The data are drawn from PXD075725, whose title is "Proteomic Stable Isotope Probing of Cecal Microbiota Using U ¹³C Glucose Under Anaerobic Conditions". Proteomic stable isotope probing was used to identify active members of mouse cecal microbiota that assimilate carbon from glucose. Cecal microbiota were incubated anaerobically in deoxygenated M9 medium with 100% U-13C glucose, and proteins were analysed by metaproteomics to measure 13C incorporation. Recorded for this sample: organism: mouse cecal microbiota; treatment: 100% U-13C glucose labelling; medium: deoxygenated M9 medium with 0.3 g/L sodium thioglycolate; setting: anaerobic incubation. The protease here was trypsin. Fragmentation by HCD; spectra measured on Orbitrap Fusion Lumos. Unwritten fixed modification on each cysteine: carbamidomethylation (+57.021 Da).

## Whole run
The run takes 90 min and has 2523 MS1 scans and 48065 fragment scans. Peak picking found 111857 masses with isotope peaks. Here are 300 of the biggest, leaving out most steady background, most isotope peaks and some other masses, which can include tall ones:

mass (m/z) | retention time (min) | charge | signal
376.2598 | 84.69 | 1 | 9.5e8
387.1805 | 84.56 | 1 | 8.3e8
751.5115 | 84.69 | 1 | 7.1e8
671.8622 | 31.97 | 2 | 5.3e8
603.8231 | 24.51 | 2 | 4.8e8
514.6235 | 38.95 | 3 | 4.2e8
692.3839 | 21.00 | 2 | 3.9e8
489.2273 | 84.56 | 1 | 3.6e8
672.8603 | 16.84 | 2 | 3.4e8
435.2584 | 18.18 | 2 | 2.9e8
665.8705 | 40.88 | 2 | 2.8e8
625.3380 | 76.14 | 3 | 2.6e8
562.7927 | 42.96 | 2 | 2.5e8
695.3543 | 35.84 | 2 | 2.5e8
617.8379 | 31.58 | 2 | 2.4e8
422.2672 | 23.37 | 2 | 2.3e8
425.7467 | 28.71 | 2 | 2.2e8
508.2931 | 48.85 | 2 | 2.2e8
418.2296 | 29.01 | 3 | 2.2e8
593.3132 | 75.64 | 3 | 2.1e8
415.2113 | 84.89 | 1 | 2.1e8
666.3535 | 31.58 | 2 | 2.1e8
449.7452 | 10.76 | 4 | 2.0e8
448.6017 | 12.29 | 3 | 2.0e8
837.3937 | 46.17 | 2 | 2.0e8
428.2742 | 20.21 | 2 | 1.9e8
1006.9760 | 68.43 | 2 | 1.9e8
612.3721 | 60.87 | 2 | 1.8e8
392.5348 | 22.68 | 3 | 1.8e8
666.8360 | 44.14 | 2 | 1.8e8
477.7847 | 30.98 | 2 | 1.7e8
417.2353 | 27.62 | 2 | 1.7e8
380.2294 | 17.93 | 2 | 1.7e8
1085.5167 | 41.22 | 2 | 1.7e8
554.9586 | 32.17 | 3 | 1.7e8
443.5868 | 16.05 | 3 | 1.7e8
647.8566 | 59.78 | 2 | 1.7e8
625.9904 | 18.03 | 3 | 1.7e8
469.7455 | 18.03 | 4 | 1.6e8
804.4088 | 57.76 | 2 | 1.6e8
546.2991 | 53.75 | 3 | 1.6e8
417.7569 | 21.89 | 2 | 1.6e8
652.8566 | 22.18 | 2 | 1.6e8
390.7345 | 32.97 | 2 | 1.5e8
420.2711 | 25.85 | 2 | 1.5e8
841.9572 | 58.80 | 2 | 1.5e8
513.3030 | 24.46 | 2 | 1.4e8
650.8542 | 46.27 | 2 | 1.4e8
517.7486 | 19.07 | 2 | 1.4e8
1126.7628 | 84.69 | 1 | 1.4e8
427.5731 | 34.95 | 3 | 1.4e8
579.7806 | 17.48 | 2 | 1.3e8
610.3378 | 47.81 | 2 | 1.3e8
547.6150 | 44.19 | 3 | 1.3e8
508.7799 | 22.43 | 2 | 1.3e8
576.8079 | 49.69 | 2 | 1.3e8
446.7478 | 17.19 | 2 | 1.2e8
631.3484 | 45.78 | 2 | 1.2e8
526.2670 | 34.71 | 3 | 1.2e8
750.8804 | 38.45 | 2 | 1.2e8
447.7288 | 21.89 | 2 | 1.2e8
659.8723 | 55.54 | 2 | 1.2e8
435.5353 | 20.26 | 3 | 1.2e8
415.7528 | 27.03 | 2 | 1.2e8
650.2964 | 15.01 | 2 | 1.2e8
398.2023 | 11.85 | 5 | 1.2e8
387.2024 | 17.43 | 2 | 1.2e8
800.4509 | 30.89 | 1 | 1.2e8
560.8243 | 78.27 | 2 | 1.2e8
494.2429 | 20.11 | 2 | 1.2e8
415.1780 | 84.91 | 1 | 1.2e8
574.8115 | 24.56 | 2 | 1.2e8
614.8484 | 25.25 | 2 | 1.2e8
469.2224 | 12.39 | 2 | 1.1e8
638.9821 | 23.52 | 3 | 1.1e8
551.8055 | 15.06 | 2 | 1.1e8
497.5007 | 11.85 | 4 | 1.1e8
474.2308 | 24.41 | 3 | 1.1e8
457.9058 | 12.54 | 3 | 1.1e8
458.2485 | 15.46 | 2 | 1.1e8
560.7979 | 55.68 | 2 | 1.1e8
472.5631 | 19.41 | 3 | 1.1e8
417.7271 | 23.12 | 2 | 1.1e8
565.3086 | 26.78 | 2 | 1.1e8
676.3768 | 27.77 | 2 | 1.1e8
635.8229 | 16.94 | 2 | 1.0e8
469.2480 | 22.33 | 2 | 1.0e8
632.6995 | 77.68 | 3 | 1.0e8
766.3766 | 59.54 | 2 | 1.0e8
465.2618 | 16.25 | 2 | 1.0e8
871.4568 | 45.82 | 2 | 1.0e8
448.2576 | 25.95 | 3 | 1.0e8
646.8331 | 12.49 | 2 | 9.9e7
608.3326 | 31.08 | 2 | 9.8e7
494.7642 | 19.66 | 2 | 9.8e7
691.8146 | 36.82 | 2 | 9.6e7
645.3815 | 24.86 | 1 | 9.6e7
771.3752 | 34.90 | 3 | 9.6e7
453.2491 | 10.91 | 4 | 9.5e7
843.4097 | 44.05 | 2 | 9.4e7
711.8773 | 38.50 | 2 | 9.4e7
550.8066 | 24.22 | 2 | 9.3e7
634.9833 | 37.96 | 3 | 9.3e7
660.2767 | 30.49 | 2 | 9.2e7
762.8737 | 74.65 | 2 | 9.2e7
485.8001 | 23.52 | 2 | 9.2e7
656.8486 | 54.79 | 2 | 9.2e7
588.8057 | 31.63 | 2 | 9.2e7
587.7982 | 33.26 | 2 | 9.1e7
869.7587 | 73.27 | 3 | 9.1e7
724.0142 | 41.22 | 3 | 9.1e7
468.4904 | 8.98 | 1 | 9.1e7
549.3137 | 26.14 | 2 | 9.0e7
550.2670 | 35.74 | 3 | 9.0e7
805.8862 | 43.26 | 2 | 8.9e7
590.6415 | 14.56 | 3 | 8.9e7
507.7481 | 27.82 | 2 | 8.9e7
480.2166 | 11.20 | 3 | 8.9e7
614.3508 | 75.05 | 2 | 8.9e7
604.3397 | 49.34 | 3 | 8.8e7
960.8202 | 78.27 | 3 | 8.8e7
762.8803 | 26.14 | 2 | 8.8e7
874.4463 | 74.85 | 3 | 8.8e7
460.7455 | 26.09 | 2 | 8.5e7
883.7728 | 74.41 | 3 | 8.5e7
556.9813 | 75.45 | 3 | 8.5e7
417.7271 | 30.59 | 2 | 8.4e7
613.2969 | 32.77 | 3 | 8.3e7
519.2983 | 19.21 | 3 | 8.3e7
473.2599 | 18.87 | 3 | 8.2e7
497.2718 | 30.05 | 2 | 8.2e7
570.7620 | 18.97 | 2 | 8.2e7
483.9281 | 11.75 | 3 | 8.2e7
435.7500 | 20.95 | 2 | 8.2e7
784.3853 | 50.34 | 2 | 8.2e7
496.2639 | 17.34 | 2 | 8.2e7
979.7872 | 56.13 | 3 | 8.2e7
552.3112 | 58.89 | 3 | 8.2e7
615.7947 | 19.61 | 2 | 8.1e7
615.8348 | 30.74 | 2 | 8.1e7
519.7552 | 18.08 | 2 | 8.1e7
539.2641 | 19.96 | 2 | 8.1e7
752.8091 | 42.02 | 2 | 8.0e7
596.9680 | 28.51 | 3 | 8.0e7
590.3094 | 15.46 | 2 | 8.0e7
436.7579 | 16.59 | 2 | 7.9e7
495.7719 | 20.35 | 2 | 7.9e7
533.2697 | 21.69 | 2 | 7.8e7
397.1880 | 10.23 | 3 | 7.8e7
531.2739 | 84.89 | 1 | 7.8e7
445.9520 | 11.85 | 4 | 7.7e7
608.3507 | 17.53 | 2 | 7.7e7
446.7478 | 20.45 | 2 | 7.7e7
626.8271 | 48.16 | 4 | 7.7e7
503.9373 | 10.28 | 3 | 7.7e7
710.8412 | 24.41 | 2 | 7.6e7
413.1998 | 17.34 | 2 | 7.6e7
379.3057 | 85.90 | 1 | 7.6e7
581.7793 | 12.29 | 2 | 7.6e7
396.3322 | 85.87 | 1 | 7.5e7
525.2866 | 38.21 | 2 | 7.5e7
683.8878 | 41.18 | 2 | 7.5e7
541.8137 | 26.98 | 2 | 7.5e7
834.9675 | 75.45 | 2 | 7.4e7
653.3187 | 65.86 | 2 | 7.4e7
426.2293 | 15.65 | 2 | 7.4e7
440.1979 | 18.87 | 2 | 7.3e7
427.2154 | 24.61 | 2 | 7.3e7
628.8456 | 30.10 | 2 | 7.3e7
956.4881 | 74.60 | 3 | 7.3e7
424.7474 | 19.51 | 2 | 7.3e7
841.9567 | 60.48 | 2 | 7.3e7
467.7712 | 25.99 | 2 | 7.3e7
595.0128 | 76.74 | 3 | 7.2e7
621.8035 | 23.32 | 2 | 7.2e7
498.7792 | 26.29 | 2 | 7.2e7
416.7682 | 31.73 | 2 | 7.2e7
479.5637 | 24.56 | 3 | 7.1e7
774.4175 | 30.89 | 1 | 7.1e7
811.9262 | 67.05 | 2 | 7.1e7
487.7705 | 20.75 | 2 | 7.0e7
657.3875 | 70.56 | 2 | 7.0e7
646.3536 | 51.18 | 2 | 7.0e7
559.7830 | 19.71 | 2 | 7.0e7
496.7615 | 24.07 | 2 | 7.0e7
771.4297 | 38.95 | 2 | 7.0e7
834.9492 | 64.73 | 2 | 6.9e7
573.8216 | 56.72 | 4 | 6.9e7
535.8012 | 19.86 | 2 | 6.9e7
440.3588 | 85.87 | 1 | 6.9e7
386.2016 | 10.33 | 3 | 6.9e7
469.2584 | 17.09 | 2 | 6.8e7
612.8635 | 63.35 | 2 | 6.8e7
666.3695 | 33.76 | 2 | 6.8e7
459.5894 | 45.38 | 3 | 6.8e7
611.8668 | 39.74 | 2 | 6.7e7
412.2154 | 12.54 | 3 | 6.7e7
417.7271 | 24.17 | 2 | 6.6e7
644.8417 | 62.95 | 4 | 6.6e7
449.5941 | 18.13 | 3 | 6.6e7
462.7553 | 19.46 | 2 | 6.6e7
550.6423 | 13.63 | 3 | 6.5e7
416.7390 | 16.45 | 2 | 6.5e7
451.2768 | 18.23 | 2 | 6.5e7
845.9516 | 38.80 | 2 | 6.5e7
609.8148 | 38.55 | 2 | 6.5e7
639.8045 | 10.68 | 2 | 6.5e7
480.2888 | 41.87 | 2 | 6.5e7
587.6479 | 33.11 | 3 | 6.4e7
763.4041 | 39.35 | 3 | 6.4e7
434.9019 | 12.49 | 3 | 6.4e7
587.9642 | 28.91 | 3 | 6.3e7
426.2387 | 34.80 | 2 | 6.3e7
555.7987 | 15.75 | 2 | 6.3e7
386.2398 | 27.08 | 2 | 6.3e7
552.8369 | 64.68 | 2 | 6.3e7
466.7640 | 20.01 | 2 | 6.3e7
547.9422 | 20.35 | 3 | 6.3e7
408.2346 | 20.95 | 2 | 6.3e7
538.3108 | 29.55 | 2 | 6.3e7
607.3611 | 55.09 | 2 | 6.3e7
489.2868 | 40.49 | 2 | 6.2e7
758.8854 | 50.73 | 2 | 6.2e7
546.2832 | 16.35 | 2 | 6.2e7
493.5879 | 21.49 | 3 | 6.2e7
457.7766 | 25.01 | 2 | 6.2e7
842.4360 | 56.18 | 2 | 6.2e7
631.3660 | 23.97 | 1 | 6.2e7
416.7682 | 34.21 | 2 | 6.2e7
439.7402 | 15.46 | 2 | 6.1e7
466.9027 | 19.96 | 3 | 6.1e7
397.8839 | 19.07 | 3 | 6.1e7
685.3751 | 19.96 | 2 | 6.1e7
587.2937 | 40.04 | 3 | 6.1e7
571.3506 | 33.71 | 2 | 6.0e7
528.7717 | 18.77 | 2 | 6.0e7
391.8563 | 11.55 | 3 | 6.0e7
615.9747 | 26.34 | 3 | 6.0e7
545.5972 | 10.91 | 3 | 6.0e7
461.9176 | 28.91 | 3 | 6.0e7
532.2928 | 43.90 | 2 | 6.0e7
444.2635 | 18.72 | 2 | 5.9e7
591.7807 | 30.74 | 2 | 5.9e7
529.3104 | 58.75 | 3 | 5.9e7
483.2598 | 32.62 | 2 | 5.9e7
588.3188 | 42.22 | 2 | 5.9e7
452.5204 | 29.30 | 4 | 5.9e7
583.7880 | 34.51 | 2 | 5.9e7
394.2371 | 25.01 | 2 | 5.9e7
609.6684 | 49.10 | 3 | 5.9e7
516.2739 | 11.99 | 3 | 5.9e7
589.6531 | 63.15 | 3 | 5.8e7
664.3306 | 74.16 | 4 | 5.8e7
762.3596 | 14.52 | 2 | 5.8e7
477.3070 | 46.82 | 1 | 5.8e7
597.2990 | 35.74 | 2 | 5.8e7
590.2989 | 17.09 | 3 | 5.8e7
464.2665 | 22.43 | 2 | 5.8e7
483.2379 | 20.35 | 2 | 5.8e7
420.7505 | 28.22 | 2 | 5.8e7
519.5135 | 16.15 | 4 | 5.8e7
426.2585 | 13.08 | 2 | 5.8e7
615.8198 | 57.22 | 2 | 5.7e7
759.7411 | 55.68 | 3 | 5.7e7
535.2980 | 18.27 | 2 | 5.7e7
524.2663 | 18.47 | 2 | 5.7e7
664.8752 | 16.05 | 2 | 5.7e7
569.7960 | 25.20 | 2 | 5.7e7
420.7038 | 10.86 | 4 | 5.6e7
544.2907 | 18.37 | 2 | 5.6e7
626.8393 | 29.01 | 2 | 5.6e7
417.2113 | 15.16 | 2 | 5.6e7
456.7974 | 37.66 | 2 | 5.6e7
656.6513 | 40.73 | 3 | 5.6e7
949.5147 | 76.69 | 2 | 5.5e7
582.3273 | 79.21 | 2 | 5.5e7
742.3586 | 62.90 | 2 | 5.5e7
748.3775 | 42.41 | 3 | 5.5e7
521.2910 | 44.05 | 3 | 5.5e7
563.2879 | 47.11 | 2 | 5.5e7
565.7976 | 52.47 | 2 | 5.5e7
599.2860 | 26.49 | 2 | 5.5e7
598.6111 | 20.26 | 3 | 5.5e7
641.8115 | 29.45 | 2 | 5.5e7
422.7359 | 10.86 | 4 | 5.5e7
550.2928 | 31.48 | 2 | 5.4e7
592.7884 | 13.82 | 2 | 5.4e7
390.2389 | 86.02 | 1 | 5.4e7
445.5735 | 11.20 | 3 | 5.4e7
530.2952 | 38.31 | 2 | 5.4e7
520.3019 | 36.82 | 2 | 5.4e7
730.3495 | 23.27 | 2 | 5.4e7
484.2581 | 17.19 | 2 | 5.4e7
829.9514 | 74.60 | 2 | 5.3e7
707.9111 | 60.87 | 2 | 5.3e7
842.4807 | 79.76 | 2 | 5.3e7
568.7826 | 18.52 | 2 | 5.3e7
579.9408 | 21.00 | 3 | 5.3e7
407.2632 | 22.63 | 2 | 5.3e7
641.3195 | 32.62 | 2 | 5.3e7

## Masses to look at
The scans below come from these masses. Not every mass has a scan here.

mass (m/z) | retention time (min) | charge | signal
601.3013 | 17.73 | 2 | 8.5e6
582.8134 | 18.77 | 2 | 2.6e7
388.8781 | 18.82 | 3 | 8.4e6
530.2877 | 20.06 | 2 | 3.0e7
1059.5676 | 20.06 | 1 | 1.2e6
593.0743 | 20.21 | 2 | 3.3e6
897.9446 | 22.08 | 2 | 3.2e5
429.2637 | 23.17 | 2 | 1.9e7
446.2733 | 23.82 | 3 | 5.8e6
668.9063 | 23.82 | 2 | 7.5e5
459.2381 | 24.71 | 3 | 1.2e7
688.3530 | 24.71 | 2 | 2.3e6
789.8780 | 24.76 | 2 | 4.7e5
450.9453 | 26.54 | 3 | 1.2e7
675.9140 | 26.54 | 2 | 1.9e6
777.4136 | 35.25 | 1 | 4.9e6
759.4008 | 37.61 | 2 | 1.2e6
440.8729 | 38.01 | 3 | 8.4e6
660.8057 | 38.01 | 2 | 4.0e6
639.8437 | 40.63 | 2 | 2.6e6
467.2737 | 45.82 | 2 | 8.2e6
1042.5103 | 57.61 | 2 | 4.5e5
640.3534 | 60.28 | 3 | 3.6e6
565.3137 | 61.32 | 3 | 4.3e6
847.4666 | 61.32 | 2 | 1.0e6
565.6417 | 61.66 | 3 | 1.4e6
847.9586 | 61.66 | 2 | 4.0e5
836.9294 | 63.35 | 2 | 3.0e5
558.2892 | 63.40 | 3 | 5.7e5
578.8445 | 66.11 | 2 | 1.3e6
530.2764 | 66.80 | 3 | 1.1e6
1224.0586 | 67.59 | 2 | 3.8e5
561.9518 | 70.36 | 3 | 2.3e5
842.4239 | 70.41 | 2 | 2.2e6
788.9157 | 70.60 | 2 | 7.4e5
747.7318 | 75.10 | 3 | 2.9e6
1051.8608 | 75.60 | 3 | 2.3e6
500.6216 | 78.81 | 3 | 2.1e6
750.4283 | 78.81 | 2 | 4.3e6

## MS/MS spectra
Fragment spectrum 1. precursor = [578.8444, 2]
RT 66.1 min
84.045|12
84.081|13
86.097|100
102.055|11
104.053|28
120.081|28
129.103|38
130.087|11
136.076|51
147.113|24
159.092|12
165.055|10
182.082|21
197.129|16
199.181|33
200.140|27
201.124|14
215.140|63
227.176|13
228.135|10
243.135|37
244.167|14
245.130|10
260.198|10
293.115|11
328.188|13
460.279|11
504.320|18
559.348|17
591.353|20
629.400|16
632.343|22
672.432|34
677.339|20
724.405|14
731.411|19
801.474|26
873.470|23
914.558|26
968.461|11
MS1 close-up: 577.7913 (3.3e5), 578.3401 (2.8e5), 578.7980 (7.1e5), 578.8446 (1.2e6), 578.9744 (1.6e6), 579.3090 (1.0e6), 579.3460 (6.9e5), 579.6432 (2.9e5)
Top hit: EILELVELAK (prob. 0.98)
Assigned peaks:
ion	m/z
imm. L/I	86.10
a2	215.14
y1-H2O	129.10
b2	243.14
y6	672.43
internal IL-CO	199.18
y2-H2O	200.14
y7	801.47
y8	914.56
y1	147.11
y5	559.35
y2-NH3	201.12
imm. K-NH3	84.08
internal IL	227.18
imm. E-H2O	84.05
y4	460.28
a1	102.06
y1-NH3	130.09

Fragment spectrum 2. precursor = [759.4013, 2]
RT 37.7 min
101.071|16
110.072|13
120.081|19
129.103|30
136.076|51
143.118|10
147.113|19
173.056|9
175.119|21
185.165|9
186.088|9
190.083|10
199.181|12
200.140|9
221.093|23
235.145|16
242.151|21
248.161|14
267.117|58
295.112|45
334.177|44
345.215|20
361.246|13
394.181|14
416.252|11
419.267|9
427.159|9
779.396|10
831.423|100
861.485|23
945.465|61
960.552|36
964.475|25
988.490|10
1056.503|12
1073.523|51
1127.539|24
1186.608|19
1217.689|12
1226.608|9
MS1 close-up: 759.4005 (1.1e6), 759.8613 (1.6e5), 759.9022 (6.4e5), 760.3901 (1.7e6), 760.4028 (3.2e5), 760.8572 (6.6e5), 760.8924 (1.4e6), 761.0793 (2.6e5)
Top hit: DGQGSIVSYHILTK (prob. 0.99)
Assigned peaks:
ion	m/z
imm. Y	136.08
y8	960.55
y1-H2O	129.10
y7	861.49
y1	147.11
imm. Q	101.07
y2	248.16
y3	361.25
imm. H	110.07
y11	1217.69
b2	173.06
b5-H2O	427.16
Likely co-fragmented peptide: YGIIQNPEETSIR, 2+, precursor 760.39. Ions: y1 175.12, b2 221.09, b3 334.18, y7 831.42, y8 945.47, y9 1073.52, y10 1186.61

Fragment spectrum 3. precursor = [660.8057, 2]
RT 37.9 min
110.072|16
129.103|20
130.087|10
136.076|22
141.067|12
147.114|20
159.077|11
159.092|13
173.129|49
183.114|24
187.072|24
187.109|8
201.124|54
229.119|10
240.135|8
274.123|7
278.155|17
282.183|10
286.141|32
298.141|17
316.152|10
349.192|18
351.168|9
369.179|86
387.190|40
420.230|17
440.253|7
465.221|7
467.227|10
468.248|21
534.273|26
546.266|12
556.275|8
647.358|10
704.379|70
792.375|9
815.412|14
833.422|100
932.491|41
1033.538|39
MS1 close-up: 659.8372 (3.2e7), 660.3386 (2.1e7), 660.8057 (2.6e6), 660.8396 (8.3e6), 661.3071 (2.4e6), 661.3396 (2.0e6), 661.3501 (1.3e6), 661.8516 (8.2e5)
Top hit: DIYHGIEWCK (prob. 0.90)
Assigned peaks:
ion	m/z
a2	201.12
imm. Y	136.08
y1	147.11
y1-H2O	129.10
imm. H	110.07
imm. W	159.09
y1-NH3	130.09
b2	229.12
y6	792.38
y7 2+	465.22

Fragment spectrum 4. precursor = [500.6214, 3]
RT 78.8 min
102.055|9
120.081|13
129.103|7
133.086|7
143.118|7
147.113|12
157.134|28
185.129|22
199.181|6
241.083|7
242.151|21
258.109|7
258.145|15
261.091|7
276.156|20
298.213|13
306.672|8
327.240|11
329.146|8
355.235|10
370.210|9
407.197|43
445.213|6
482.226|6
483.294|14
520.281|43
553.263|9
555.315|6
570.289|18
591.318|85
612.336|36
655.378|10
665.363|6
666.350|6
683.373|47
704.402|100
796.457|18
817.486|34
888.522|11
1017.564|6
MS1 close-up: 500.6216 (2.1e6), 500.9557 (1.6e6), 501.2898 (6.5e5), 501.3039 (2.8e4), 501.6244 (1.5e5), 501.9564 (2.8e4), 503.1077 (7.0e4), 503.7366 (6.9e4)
Top hit: IAGLQEAILAIMEK (prob. 0.99)
Assigned peaks:
ion	m/z
y6	704.40
y5	591.32
b7	683.37
y3	407.20
y4	520.28
b6	612.34
y7	817.49
a2	157.13
b2	185.13
b3	242.15
y2	276.16
b8	796.46
y2-H2O	258.15
b5	483.29
internal AIL	298.21
y1	147.11
a4	327.24
y8	888.52
b4	355.24
a7	655.38
imm. E	102.06
internal AGLQ	370.21
internal QEA	329.15
y1-H2O	129.10
internal QE	258.11
internal ME	261.09
b7-H2O	665.36
internal AIME	445.21
b7-NH3	666.35
y9	1017.56

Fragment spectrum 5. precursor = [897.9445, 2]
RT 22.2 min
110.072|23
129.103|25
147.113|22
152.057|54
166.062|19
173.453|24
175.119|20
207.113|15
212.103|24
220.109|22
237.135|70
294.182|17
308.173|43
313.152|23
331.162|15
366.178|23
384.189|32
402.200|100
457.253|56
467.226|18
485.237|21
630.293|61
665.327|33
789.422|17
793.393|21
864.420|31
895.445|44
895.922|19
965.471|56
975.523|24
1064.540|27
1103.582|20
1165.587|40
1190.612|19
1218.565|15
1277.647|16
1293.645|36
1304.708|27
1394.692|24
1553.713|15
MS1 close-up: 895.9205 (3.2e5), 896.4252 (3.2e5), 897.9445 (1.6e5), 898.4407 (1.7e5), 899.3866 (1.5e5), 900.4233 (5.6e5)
Top hit: LSTESSSGASVNASGITAR (prob. 0.90)
Assigned peaks:
ion	m/z
y10	975.52
y1	175.12
y12	1103.58
y13	1190.61
y8	789.42
y14	1277.65

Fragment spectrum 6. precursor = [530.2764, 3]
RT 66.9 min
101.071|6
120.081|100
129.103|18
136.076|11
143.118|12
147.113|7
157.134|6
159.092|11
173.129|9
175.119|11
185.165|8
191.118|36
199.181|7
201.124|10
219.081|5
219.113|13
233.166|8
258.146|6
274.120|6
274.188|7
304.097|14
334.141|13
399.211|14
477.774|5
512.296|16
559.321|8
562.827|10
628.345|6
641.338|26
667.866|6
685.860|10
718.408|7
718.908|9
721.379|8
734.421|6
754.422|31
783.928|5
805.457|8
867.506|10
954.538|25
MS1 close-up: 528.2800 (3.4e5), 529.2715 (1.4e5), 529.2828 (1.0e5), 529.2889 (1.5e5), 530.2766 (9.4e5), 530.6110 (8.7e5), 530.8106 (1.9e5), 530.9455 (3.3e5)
Top hit: FADMGLSILEISHR (prob. 0.99)
Assigned peaks:
ion	m/z
imm. F	120.08
a2	191.12
y6	754.42
y5	641.34
y8	954.54
y4	512.30
y3	399.21
internal DMG	304.10
b3	334.14
b2	219.11
y1	175.12
y10 2+	562.83
y7	867.51
internal LS	201.12
y12 2+	685.86
internal LS-CO	173.13
y13 2+	721.38
internal GLS	258.15
y11 2+	628.35
y8 2+	477.77

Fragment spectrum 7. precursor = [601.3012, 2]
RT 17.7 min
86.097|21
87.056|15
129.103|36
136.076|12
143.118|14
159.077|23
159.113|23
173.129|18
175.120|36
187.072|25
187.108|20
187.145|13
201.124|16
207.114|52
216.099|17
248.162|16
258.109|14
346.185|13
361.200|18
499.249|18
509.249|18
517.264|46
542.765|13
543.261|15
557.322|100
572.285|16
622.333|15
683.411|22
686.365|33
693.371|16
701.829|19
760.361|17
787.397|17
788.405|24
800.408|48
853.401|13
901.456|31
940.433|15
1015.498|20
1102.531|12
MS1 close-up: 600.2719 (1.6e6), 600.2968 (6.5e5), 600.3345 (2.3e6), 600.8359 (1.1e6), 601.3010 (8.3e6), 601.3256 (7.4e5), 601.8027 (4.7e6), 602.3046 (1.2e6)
Top hit: VSNTNEPVWR (prob. 0.99)
Assigned peaks:
ion	m/z
y4	557.32
y6	800.41
y1	175.12
y5	686.37
y7	901.46
a2	159.11
b2	187.11
y8	1015.50
y2	361.20
y8-H2O 2+	499.25
internal NT	216.10
y9-NH3 2+	543.26
imm. N	87.06
y9-H2O 2+	542.77
y9	1102.53

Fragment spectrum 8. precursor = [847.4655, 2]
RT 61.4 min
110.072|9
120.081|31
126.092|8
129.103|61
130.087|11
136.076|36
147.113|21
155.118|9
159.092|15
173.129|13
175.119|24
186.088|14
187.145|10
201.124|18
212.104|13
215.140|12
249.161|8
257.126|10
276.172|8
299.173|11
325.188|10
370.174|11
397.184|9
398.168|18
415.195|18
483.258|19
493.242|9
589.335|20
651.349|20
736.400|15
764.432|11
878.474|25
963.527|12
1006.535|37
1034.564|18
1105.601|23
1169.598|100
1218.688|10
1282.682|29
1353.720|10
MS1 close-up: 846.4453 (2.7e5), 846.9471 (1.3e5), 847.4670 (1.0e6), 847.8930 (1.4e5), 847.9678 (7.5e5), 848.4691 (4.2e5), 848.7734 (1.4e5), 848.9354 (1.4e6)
Top hit: KFAELAANIFSANGIK (prob. 0.99)
Assigned peaks:
ion	m/z
y1-H2O	129.10
imm. F	120.08
b10	1105.60
y1	147.11
b5	589.34
y10	1034.56
y7	736.40
y9	963.53
y1-NH3	130.09
internal ANI	299.17
y12	1218.69
internal AAN	257.13
b2	276.17

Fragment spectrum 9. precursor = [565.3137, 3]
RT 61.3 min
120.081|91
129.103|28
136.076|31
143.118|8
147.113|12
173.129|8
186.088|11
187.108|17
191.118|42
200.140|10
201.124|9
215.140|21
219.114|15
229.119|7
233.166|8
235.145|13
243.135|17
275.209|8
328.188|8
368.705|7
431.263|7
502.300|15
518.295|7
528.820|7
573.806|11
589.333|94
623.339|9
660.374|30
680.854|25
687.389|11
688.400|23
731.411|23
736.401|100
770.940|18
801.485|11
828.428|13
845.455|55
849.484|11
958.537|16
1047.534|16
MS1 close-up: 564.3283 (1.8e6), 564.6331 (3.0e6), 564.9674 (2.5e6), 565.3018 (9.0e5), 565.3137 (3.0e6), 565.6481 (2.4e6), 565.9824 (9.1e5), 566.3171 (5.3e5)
The same neutral mass as scan 8, in a different charge state and at about the same time. Recurring here: that scan's b5, y1 and y7.
Top hit: KFAELAANIFSANGIK (prob. 0.99)
Assigned peaks:
ion	m/z
y7	736.40
b5	589.33
imm. F	120.08
b8	845.46
internal FA-CO	191.12
b6	660.37
y1-H2O	129.10
b13-NH3 2+	680.85
b7	731.41
internal EL-CO	215.14
internal EL	243.14
b9	958.54
internal FA	219.11
y5	502.30
b8-NH3	828.43
y1	147.11
y8	849.48
internal AN	186.09
b12-H2O 2+	623.34
y4	431.26
y7 2+	368.71

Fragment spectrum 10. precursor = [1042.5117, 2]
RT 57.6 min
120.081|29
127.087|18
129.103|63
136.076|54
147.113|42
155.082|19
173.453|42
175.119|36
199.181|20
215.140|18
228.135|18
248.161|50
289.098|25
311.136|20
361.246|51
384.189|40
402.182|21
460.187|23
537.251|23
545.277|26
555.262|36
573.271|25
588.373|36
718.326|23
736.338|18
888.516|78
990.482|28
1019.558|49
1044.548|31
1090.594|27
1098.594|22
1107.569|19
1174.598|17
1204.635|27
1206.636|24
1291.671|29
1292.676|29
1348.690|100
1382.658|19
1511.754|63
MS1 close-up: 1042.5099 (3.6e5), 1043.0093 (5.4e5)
Top hit: GPSSMLYGSNAMGGSVNIITK (prob. 0.99)
Assigned peaks:
ion	m/z
y14	1348.69
y9	888.52
y1-H2O	129.10
y15	1511.75
imm. Y	136.08
y3	361.25
y2	248.16
y10	1019.56
y1	147.11
y5	588.37
b6-H2O	555.26
y13 M+1	1292.68
y13	1291.67
y12	1204.64
y11	1090.59
a6	545.28
b6	573.27
b7-H2O	718.33
b5	460.19
b4-H2O	311.14
b2	155.08
internal NI	228.14
b7	736.34
internal IT	215.14
a2	127.09

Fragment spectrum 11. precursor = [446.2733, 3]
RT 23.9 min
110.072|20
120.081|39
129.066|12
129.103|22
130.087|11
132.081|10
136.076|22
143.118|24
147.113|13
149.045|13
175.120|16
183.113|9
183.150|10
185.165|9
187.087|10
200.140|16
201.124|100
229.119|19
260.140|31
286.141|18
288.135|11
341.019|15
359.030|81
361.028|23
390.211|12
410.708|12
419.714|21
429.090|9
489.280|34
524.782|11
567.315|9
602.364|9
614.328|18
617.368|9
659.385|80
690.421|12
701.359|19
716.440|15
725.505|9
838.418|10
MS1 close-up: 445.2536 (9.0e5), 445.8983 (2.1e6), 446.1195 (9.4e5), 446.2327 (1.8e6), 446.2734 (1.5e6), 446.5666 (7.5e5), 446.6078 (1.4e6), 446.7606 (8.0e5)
Top hit: NLAAGANPIVLRK (prob. 0.60)
Assigned peaks:
ion	m/z
y1-H2O	129.10
a2	200.14
y1	147.11
y1-NH3	130.09
y6	725.51

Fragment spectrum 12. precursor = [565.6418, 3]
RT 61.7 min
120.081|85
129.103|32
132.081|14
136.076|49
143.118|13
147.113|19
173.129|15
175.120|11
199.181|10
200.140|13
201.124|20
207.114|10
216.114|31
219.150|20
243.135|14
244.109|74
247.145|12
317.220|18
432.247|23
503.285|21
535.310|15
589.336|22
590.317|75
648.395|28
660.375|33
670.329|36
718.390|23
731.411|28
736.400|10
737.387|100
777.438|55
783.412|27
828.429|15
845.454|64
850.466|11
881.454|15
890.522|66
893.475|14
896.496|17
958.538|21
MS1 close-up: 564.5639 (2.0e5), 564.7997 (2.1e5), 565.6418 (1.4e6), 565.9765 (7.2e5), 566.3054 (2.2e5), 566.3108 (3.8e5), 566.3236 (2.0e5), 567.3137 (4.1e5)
Against scan 9, this peptide measures about 0.98 Da heavier. Recurring here: that scan's b5, b6, b7, b8, b9 and y1. Shifted by that mass: scan 9's y4 to 432.25, y5 to 503.29, y7 to 737.39, y8 to 850.47.
Top hit: KFAELAANIFSAN[Deamidated]GIK (prob. 0.99)
Assigned peaks:
ion	m/z
y7	737.39
imm. F	120.08
y6	590.32
b8	845.45
b6	660.38
y1-H2O	129.10
b7	731.41
y4	432.25
b5	589.34
y5	503.29
b9	958.54
y1	147.11
y3	317.22
b8-NH3	828.43
internal EL	243.14
y8	850.47

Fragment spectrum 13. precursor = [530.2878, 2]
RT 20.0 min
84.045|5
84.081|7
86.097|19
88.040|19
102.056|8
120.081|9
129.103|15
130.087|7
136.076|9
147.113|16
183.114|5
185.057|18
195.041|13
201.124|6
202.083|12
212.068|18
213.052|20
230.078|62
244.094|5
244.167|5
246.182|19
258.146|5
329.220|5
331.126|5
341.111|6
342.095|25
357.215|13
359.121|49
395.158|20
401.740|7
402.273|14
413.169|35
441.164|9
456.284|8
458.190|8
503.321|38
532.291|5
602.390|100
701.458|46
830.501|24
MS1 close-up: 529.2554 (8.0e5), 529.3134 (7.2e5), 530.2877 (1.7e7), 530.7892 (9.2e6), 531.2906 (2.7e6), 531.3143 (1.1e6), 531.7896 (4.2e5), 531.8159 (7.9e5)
Top hit: DNEVVTGVVK (prob. 0.99)
Assigned peaks:
ion	m/z
y6	602.39
b2	230.08
b3	359.12
y7	701.46
y5	503.32
b3-NH3	342.10
y8	830.50
b2-NH3	213.05
y2	246.18
a1	88.04
b2-H2O	212.07
y1	147.11
y1-H2O	129.10
y4	402.27
internal VVTG	357.22
a2	202.08
b4-NH3	441.16
b4	458.19
imm. E	102.06
y1-NH3	130.09
imm. K-NH3	84.08
b3-H2O	341.11
internal VT	201.12
internal VTG	258.15
a3	331.13
imm. E-H2O	84.05
internal NE	244.09
internal VT-H2O	183.11

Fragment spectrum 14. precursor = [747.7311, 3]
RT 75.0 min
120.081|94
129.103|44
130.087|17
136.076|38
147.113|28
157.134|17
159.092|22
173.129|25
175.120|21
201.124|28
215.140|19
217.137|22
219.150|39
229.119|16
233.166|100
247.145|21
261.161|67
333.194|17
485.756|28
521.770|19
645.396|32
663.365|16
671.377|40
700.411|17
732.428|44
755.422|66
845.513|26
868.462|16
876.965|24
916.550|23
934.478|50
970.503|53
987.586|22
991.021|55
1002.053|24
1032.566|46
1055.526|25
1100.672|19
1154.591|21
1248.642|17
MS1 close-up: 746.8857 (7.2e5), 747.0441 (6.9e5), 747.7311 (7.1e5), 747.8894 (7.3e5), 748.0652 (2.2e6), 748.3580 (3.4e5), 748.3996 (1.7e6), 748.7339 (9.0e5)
Top hit: LFIDNEPAPGIEKELEIWK (prob. 0.90)
Assigned peaks:
ion	m/z
a2	233.17
imm. F	120.08
b2	261.16
y13 2+	755.42
y17 2+	991.02
y16 2+	934.48
y1-H2O	129.10
y11 2+	671.38
internal ID-CO	201.12
y1	147.11
y15 2+	876.97
imm. W	159.09
y1-NH3	130.09
y2	333.19
internal ID	229.12

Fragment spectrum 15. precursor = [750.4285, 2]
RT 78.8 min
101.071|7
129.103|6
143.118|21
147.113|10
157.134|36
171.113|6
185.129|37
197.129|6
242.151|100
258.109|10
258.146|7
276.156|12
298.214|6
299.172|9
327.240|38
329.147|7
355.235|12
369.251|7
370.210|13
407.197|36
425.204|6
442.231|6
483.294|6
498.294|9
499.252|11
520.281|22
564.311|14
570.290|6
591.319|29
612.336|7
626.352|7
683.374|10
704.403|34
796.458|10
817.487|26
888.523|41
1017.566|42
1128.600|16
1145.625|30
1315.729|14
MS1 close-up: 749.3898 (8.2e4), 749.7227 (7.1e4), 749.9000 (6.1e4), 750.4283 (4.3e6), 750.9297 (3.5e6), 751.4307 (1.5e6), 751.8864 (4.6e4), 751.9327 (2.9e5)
Same neutral mass as scan 4, in a different charge state and at about the same time. The peaks in common include scan 4's y2, y3, y4, y5, y6, y7, y8 and y9.
Top hit: IAGLQEAILAIMEK (prob. 0.99)
Assigned peaks:
ion	m/z
b3	242.15
y9	1017.57
y8	888.52
a4	327.24
b2	185.13
y3	407.20
a2	157.13
y6	704.40
y10	1145.63
y5	591.32
y7	817.49
y4	520.28
internal GL-CO	143.12
y10-NH3	1128.60
y10-H2O 2+	564.31
y12	1315.73
internal AGLQ	370.21
y2	276.16
b4	355.24
y1	147.11
b7	683.37
internal QE	258.11
b8	796.46
internal GLQ	299.17
imm. Q	101.07
b6	612.34
internal QEA	329.15
internal AILA	369.25
y2-H2O	258.15
internal GL	171.11
y1-H2O	129.10
internal LQEA	442.23
internal AIL	298.21
b5	483.29

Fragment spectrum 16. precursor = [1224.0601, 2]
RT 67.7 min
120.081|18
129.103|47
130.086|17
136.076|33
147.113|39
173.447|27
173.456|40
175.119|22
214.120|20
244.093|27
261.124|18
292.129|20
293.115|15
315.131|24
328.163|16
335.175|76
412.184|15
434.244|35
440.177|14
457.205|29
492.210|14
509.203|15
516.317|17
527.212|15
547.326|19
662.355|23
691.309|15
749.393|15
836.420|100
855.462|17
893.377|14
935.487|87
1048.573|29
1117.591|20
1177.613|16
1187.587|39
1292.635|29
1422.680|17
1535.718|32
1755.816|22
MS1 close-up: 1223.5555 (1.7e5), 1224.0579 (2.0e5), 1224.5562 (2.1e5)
Top hit: AAANESFGYNEDEIVSSDIVGMK with an M+1 precursor (prob. 0.99)
Assigned peaks:
ion	m/z
y8	836.42
y9	935.49
y3	335.18
y1-H2O	129.10
y1	147.11
y4	434.24
imm. Y	136.08
y14	1535.72
y10	1048.57
b5	457.21
y12	1292.64
internal NE	244.09
internal ANE	315.13
y6	662.36
y16	1755.82
internal SFG	292.13
b3	214.12
y5	547.33
y2-NH3	261.12
imm. F	120.08
y1-NH3	130.09
y11	1177.61
b4	328.16
y7	749.39
b7	691.31
b6-NH3	527.21
b5-NH3	440.18
b9-H2O	893.38

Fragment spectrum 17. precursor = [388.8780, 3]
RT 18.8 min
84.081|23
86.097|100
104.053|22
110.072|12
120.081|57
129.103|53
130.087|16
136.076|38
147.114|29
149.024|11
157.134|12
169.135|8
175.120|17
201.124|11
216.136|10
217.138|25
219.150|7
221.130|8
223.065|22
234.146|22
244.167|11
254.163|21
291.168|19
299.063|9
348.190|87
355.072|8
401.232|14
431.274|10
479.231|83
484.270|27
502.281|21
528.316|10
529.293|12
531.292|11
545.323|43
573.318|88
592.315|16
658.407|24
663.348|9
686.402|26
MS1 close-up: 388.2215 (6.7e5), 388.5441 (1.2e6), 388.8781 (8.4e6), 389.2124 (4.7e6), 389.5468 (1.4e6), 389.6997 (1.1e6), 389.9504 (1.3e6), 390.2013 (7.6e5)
Top hit: RPFTAIMGGSK (prob. 0.99)
Assigned peaks:
ion	m/z
imm. L/I	86.10
b5	573.32
y4	348.19
y5	479.23
imm. F	120.08
y1-H2O	129.10
a5	545.32
y1	147.11
b4-H2O	484.27
b6	686.40
a6	658.41
imm. K-NH3	84.08
imm. M	104.05
y2	234.15
b4	502.28
b2	254.16
y3	291.17
y1-NH3	130.09
y6	592.32
b3	401.23
y2-H2O	216.14
y7	663.35

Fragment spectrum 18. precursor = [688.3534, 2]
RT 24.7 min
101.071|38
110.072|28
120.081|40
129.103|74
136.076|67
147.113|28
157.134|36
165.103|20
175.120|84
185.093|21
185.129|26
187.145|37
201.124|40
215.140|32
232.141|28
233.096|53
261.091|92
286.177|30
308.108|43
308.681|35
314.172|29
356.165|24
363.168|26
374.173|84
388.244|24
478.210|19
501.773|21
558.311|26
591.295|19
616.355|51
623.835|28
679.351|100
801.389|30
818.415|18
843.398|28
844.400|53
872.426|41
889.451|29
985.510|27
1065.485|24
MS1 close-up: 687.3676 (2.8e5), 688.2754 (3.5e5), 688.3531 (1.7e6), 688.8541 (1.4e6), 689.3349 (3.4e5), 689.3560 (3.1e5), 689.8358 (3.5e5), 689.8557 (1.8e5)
Top hit: EMILASDVEGRR (prob. 0.99)
Assigned peaks:
ion	m/z
p-H2O 2+	679.35
b2	261.09
y1	175.12
b3	374.17
a2	233.10
y5	616.36
y8-NH3	872.43
internal LA-CO	157.13
y7-NH3	801.39
y8	889.45
y11 2+	623.84
y9-NH3	985.51
internal LA	185.13
y10 2+	558.31
y3	388.24
b3-H2O	356.17
y9 2+	501.77
y7	818.42

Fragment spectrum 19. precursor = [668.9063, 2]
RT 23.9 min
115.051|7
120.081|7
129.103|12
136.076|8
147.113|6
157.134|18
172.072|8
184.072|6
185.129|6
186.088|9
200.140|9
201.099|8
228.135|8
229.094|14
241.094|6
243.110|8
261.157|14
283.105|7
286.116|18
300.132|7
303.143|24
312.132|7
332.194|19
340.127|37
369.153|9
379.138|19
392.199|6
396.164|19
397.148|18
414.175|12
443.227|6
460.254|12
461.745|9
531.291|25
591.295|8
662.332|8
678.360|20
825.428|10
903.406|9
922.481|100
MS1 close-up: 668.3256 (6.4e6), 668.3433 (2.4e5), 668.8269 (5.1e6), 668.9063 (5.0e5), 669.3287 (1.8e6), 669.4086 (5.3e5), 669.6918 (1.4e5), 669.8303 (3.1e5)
Top hit: NLAAGANPIVLRK (prob. 0.60)
Assigned peaks:
ion	m/z
y1-H2O	129.10
a2	200.14
b2	228.14
y1	147.11
Likely co-fragmented peptide: GGGGGQPFFAQAGGK, 2+, precursor 668.33. Ions: b2 115.05, b3 172.07, b4 229.09, y3 261.16, b5 286.12, y4 332.19, b6 414.18, y5 460.25, y6 531.29, y7 678.36, y8 825.43, y9 922.48

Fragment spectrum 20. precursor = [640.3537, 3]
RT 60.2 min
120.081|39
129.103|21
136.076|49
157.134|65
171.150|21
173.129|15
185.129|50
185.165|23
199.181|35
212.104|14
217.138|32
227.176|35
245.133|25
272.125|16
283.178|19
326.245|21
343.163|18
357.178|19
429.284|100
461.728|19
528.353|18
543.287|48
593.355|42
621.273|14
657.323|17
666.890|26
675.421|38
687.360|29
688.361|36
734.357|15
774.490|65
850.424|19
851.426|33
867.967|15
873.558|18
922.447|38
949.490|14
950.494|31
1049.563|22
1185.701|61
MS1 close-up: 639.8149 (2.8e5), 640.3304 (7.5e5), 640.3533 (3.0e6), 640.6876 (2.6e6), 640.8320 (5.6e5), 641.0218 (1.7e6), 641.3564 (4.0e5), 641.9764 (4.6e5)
Top hit: IAGDVMFPNTVVFVPGKK (prob. 0.99)
Assigned peaks:
ion	m/z
y4	429.28
y7	774.49
a2	157.13
y11	1185.70
b2	185.13
y11 2+	593.36
imm. F	120.08
y6	675.42
y12 2+	666.89
y1-H2O	129.10
internal PGK	283.18
b4	357.18
y8	873.56
internal AGDV	343.16
y5	528.35
internal GDV	272.13
y16 2+	867.97
b7	734.36
internal PN	212.10

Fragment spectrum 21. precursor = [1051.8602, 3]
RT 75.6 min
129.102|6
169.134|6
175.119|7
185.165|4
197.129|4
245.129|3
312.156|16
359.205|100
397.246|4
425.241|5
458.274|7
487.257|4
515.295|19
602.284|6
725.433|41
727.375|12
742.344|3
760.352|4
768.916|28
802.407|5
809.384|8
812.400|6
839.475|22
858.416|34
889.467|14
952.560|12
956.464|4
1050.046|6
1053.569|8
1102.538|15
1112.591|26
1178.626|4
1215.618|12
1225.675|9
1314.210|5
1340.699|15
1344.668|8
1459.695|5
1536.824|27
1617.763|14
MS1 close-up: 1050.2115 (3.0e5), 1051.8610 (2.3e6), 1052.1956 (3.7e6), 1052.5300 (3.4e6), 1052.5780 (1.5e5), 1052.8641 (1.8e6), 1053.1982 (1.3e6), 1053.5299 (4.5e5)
Top hit: VVRQEDMPFLEDGTPVDICLNPLGVPSR (prob. 0.99)
Assigned peaks:
ion	m/z
y3	359.21
y7	725.43
b7	858.42
y14 2+	768.92
y14	1536.82
y10	1112.59
y8	839.48
y5	515.30
internal PVD	312.16
y12	1340.70
b9	1102.54
b14	1617.76
b6	727.38
b10	1215.62
y9	952.56
y11	1225.68
b11	1344.67
b14 2+	809.38
y4	458.27
y1	175.12
internal PV-CO	169.13
internal PFLED	602.28
b12	1459.70
internal PVDI	425.24
internal PV	197.13
internal PFLE	487.26
internal PF	245.13

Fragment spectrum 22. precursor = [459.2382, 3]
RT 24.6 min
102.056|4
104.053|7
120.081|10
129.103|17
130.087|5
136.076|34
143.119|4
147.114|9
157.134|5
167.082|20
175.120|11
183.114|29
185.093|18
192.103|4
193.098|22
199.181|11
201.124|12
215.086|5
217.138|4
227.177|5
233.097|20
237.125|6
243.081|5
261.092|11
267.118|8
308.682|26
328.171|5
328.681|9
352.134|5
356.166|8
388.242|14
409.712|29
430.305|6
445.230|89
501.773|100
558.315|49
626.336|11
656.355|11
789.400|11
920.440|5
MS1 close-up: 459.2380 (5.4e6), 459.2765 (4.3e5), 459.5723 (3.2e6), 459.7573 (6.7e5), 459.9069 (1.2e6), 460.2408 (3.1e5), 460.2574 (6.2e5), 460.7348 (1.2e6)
Same neutral mass as scan 18, in a different charge state and at about the same time. Shared peaks include scan 18's b2, y1, y3, y9 2+ and y10 2+.
Top hit: EMILASDVEGRR (prob. 0.99)
Assigned peaks:
ion	m/z
y9 2+	501.77
y8 2+	445.23
y10 2+	558.32
y7 2+	409.71
y5 2+	308.68
a2	233.10
y3	388.24
y1	175.12
internal IL-CO	199.18
b2	261.09
b3-H2O	356.17
imm. M	104.05
internal IL	227.18
b2-H2O	243.08
a1	102.06

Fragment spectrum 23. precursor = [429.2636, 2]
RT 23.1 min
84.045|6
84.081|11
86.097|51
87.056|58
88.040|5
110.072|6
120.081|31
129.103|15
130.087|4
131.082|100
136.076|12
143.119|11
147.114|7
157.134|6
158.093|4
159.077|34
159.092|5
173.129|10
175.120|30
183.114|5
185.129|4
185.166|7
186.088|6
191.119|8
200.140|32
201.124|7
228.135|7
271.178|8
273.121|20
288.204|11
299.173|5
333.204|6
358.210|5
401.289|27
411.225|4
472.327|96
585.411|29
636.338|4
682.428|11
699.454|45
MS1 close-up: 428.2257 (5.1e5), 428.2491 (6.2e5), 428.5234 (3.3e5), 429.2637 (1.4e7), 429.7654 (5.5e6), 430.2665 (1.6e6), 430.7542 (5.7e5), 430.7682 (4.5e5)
Top hit: SANIALIR (prob. 0.99)
Assigned peaks:
ion	m/z
a2	131.08
y4	472.33
imm. N	87.06
imm. L/I	86.10
y6	699.45
b2	159.08
internal NI-CO	200.14
y1	175.12
y5	585.41
y3	401.29
b3	273.12
y2	288.20
y6-NH3	682.43
y2-NH3	271.18
internal NI	228.14
internal IA-CO	157.13
internal AN	186.09
internal ANI	299.17
y1-NH3	158.09
internal IA	185.13

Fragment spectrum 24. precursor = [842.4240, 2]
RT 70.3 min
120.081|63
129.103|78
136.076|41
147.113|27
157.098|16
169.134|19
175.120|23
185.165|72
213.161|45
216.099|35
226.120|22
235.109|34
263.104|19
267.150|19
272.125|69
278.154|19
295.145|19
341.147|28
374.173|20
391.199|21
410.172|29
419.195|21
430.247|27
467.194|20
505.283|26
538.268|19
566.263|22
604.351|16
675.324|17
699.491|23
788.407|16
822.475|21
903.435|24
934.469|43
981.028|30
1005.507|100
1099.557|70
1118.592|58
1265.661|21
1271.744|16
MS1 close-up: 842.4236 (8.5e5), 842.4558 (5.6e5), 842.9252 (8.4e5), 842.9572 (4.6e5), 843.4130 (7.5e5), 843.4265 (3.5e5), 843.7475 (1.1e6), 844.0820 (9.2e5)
Top hit: GVDFFIANTDVQVMK (prob. 0.99)
Assigned peaks:
ion	m/z
y9	1005.51
a2	129.10
b3	272.13
imm. F	120.08
y10	1118.59
y8	934.47
internal NT	216.10
internal DF-CO	235.11
internal DFF	410.17
y1	147.11
y4	505.28
b5	566.26
y11	1265.66
b4	419.20
a4	391.20
internal DF	263.10
internal FF-CO	267.15
internal FF	295.15
y2	278.15
a5	538.27
y5	604.35
b2	157.10
Likely co-fragmented peptide: LVTLDNEADNATATPVDLAEWGGR, 3+, precursor 843.41. Ions: y1 175.12, b2 213.16, y6 675.32, y7 788.41, y8 903.44, y10 1099.56

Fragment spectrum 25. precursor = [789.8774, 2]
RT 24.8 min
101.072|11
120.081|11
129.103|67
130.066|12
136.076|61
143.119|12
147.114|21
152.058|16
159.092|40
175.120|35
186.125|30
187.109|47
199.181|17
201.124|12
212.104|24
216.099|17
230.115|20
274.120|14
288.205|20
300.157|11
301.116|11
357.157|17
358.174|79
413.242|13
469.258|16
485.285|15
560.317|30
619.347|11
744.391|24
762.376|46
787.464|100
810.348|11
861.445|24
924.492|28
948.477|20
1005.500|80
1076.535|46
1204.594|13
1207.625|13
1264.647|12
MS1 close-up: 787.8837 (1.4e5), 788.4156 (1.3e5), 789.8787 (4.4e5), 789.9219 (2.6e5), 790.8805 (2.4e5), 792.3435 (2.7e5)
Top hit: WSTQAGSVSDGNTLR (prob. 0.99)
Assigned peaks:
ion	m/z
y10	1005.50
internal TQAG	358.17
y7	762.38
y11	1076.54
imm. W	159.09
y1	175.12
y5	560.32
y8	861.45
y9	948.48
y2	288.21
internal AGS	216.10
b3-H2O	357.16
y4-H2O	485.29
b2	274.12
y12	1204.59
imm. Q	101.07

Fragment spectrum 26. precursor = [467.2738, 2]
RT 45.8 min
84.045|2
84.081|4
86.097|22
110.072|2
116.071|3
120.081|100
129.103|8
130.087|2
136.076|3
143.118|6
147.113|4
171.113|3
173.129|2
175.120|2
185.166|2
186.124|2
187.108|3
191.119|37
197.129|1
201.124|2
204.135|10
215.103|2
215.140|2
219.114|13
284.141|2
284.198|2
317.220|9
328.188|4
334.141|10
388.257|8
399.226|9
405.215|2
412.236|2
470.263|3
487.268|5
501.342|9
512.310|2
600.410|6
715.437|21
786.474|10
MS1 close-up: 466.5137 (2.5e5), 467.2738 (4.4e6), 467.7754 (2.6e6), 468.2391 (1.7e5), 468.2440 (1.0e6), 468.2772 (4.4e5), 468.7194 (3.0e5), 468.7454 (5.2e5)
Top hit: FADVLAIGK (prob. 0.99)
Assigned peaks:
ion	m/z
imm. F	120.08
a2	191.12
imm. L/I	86.10
y7	715.44
b2	219.11
y8	786.47
y2	204.14
b3	334.14
y5	501.34
y3	317.22
internal ADVL	399.23
y4	388.26
y1-H2O	129.10
internal IG-CO	143.12
y6	600.41
internal DVL	328.19
imm. K-NH3	84.08
y1	147.11
y2-NH3	187.11
internal IG	171.11
y2-H2O	186.12
y1-NH3	130.09
internal DV	215.10
internal VLA	284.20

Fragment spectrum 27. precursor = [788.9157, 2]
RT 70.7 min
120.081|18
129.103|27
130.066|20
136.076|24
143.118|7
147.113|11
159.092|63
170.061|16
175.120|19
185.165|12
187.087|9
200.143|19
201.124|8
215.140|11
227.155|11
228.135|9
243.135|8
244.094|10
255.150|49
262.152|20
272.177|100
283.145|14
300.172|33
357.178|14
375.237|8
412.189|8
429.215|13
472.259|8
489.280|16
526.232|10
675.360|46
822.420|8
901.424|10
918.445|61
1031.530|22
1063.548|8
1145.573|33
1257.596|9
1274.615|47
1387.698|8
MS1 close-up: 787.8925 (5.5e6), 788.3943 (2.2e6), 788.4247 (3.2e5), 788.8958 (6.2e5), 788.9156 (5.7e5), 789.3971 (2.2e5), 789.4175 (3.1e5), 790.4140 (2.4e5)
Top hit: LDTLAGLLAGSETGMK (prob. 0.45); else KEDVSPRQFNSIR with an M+1 precursor (prob. 0.10)
Different peptides fit this precursor.
Assigned peaks, taking the likeliest candidate:
ion	m/z
y1-H2O	129.10
y1	147.11
y11	1063.55
a2	201.12
Likely co-fragmented peptide: WLENLQDWNLSR, 2+, precursor 787.39. Ions: y1 175.12, y2 262.15, b2 300.17, y3 375.24, b3 429.22, y4 489.28, y5 675.36, y7 918.45, y8 1031.53, y9 1145.57, y10 1274.62, y11 1387.70

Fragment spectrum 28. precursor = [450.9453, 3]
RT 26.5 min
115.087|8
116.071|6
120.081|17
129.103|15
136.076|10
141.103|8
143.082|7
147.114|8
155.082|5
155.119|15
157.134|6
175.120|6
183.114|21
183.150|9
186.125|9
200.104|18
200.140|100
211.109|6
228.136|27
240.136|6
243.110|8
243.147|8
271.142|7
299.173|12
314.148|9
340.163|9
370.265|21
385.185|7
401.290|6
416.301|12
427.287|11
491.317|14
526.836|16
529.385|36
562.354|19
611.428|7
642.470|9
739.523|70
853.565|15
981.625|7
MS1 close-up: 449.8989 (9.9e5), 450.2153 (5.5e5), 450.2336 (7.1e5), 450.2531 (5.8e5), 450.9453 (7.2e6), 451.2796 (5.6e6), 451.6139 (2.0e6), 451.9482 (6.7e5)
Top hit: NLAAGANPIVLR[Methyl]K (prob. 0.65)
Assigned peaks:
ion	m/z
a2	200.14
y6	739.52
y4	529.39
b2	228.14
y6 2+	370.27
y11 2+	562.35
internal AAG	200.10
y10 2+	526.84
y7	853.57
y1-H2O	129.10
y9 2+	491.32
b3	299.17
y7 2+	427.29
y5	642.47
internal GANP	340.16
internal AGAN	314.15
internal AA-CO	115.09
internal GAN	243.11
y1	147.11
internal AAGA	271.14
internal AA	143.08
y9	981.63
b2-NH3	211.11

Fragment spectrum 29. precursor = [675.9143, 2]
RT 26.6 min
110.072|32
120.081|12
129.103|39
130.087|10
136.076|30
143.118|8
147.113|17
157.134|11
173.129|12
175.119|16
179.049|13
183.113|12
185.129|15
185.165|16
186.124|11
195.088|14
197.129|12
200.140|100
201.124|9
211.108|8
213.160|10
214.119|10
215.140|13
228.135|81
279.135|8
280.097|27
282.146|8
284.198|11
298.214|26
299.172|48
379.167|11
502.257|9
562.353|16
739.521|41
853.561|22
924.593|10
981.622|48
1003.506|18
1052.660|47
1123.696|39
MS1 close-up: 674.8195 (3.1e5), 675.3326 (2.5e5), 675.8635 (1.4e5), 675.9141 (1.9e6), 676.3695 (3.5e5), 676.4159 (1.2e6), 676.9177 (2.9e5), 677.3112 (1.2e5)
Top hit: NLAAGANPIVLR[Methyl]K (prob. 0.85)
Assigned peaks:
ion	m/z
a2	200.14
b2	228.14
y9	981.62
b3	299.17
y10	1052.66
y6	739.52
y11	1123.70
y1-H2O	129.10
y7	853.56
y1	147.11
internal IV-CO	185.17
y11 2+	562.35
internal LA	185.13
internal LA-CO	157.13
y8	924.59
internal IV	213.16
y1-NH3	130.09
b2-NH3	211.11
b3-NH3	282.15

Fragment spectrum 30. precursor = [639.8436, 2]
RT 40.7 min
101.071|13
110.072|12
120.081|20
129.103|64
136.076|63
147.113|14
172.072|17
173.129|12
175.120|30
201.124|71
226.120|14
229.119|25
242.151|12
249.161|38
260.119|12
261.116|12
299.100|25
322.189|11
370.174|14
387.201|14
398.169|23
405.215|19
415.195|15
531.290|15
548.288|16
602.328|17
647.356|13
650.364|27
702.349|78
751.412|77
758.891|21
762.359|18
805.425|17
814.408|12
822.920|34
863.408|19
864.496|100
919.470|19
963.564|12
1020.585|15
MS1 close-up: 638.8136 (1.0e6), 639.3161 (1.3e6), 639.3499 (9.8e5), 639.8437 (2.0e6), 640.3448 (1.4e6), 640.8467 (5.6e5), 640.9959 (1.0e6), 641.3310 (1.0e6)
Top hit: GNSGVITSQIFR (prob. 0.99)
Assigned peaks:
ion	m/z
y7	864.50
y6	751.41
y1	175.12
y5	650.36
b4-NH3	299.10
b5-NH3	398.17
imm. F	120.08
y11-H2O 2+	602.33
b2	172.07
b5	415.20
y9	1020.59
a5	387.20
imm. Q	101.07
y8	963.56
y2	322.19
Likely co-fragmented peptide: DLENGTVEIMR, 2+, precursor 638.81. Ions: b2 229.12, y4 548.29, y5 647.36, y7 805.43, y8 919.47

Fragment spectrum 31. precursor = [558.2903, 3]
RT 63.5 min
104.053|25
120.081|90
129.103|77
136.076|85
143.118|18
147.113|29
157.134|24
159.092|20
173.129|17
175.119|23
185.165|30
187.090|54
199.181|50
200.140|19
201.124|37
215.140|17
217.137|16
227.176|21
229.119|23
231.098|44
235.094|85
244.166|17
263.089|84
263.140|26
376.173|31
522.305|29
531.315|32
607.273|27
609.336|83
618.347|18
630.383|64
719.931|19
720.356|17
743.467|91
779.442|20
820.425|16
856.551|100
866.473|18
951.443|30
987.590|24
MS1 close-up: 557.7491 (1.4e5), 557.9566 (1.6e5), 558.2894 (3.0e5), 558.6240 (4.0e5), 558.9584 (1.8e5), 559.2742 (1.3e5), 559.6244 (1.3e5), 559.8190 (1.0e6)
Top hit: KAYDEISSGLSSIFR (prob. 0.99)
Assigned peaks:
ion	m/z
imm. F	120.08
imm. Y	136.08
y5	609.34
b9	951.44
y4	522.31
b5	607.27
y1	175.12
y7	779.44
b2	200.14
y8	866.47
b6	720.36

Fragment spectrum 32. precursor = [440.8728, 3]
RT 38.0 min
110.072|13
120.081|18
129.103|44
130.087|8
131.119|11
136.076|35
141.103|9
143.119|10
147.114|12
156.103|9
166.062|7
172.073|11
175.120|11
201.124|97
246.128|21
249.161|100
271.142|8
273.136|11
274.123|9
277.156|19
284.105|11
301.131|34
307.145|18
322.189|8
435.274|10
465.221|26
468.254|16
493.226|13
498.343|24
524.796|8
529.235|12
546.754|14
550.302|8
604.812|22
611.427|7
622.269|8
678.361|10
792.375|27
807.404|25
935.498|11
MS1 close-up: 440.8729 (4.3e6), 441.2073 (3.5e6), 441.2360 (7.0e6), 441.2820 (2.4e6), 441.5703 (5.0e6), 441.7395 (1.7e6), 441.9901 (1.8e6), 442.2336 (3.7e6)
The same neutral mass as scan 3, in a different charge state and at about the same time. Shared peaks include scan 3's y1, y6 and y7 2+.
Top hit: DIYHGIEWCK (prob. 0.99)
Assigned peaks:
ion	m/z
a2	201.12
y1-H2O	129.10
imm. Y	136.08
y6	792.38
y7 2+	465.22
y2	307.15
y8 2+	546.75
imm. H	110.07
y3	493.23
y1	147.11
y4	622.27
y1-NH3	130.09
Likely co-fragmented peptide: LCLKEQDIFR, 3+, precursor 441.24. Ions: y1 175.12, b2 274.12, y2 322.19, y3 435.27, y4 550.30, y5 678.36, y6 807.40, y7 935.50

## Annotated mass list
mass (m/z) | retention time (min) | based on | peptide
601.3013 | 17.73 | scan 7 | VSNTNEPVWR
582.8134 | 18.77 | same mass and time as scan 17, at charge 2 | RPFTAIMGGSK
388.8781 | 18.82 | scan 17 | RPFTAIMGGSK
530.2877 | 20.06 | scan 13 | DNEVVTGVVK
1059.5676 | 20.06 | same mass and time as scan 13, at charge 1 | DNEVVTGVVK
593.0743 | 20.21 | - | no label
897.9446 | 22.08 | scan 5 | LSTESSSGASVNASGITAR
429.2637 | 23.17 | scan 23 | SANIALIR
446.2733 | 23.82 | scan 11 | NLAAGANPIVLRK (uncertain)
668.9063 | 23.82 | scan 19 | NLAAGANPIVLRK (uncertain)
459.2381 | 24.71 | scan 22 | EMILASDVEGRR
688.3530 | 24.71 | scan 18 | EMILASDVEGRR
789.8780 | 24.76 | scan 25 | WSTQAGSVSDGNTLR
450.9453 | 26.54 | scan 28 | NLAAGANPIVLR[Methyl]K (uncertain)
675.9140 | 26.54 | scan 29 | NLAAGANPIVLR[Methyl]K
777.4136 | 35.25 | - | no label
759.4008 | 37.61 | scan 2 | DGQGSIVSYHILTK
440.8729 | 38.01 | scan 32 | DIYHGIEWCK
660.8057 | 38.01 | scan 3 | DIYHGIEWCK
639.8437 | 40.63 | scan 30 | GNSGVITSQIFR
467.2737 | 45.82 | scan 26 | FADVLAIGK
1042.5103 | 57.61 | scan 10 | GPSSMLYGSNAMGGSVNIITK
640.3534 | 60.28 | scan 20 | IAGDVMFPNTVVFVPGKK
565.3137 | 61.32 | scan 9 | KFAELAANIFSANGIK
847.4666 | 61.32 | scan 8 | KFAELAANIFSANGIK
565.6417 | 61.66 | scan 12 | KFAELAANIFSAN[Deamidated]GIK
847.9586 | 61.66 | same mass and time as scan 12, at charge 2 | KFAELAANIFSAN[Deamidated]GIK
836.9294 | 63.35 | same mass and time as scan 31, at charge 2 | KAYDEISSGLSSIFR
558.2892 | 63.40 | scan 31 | KAYDEISSGLSSIFR
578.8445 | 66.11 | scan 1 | EILELVELAK
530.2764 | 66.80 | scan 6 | FADMGLSILEISHR
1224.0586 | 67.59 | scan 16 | AAANESFGYNEDEIVSSDIVGMK with an M+1 precursor
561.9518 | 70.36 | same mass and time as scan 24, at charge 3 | GVDFFIANTDVQVMK
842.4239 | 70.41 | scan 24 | GVDFFIANTDVQVMK
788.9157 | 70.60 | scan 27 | LDTLAGLLAGSETGMK (only a guess)
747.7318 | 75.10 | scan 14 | LFIDNEPAPGIEKELEIWK
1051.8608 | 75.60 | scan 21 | VVRQEDMPFLEDGTPVDICLNPLGVPSR
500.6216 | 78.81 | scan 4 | IAGLQEAILAIMEK
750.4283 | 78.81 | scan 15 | IAGLQEAILAIMEK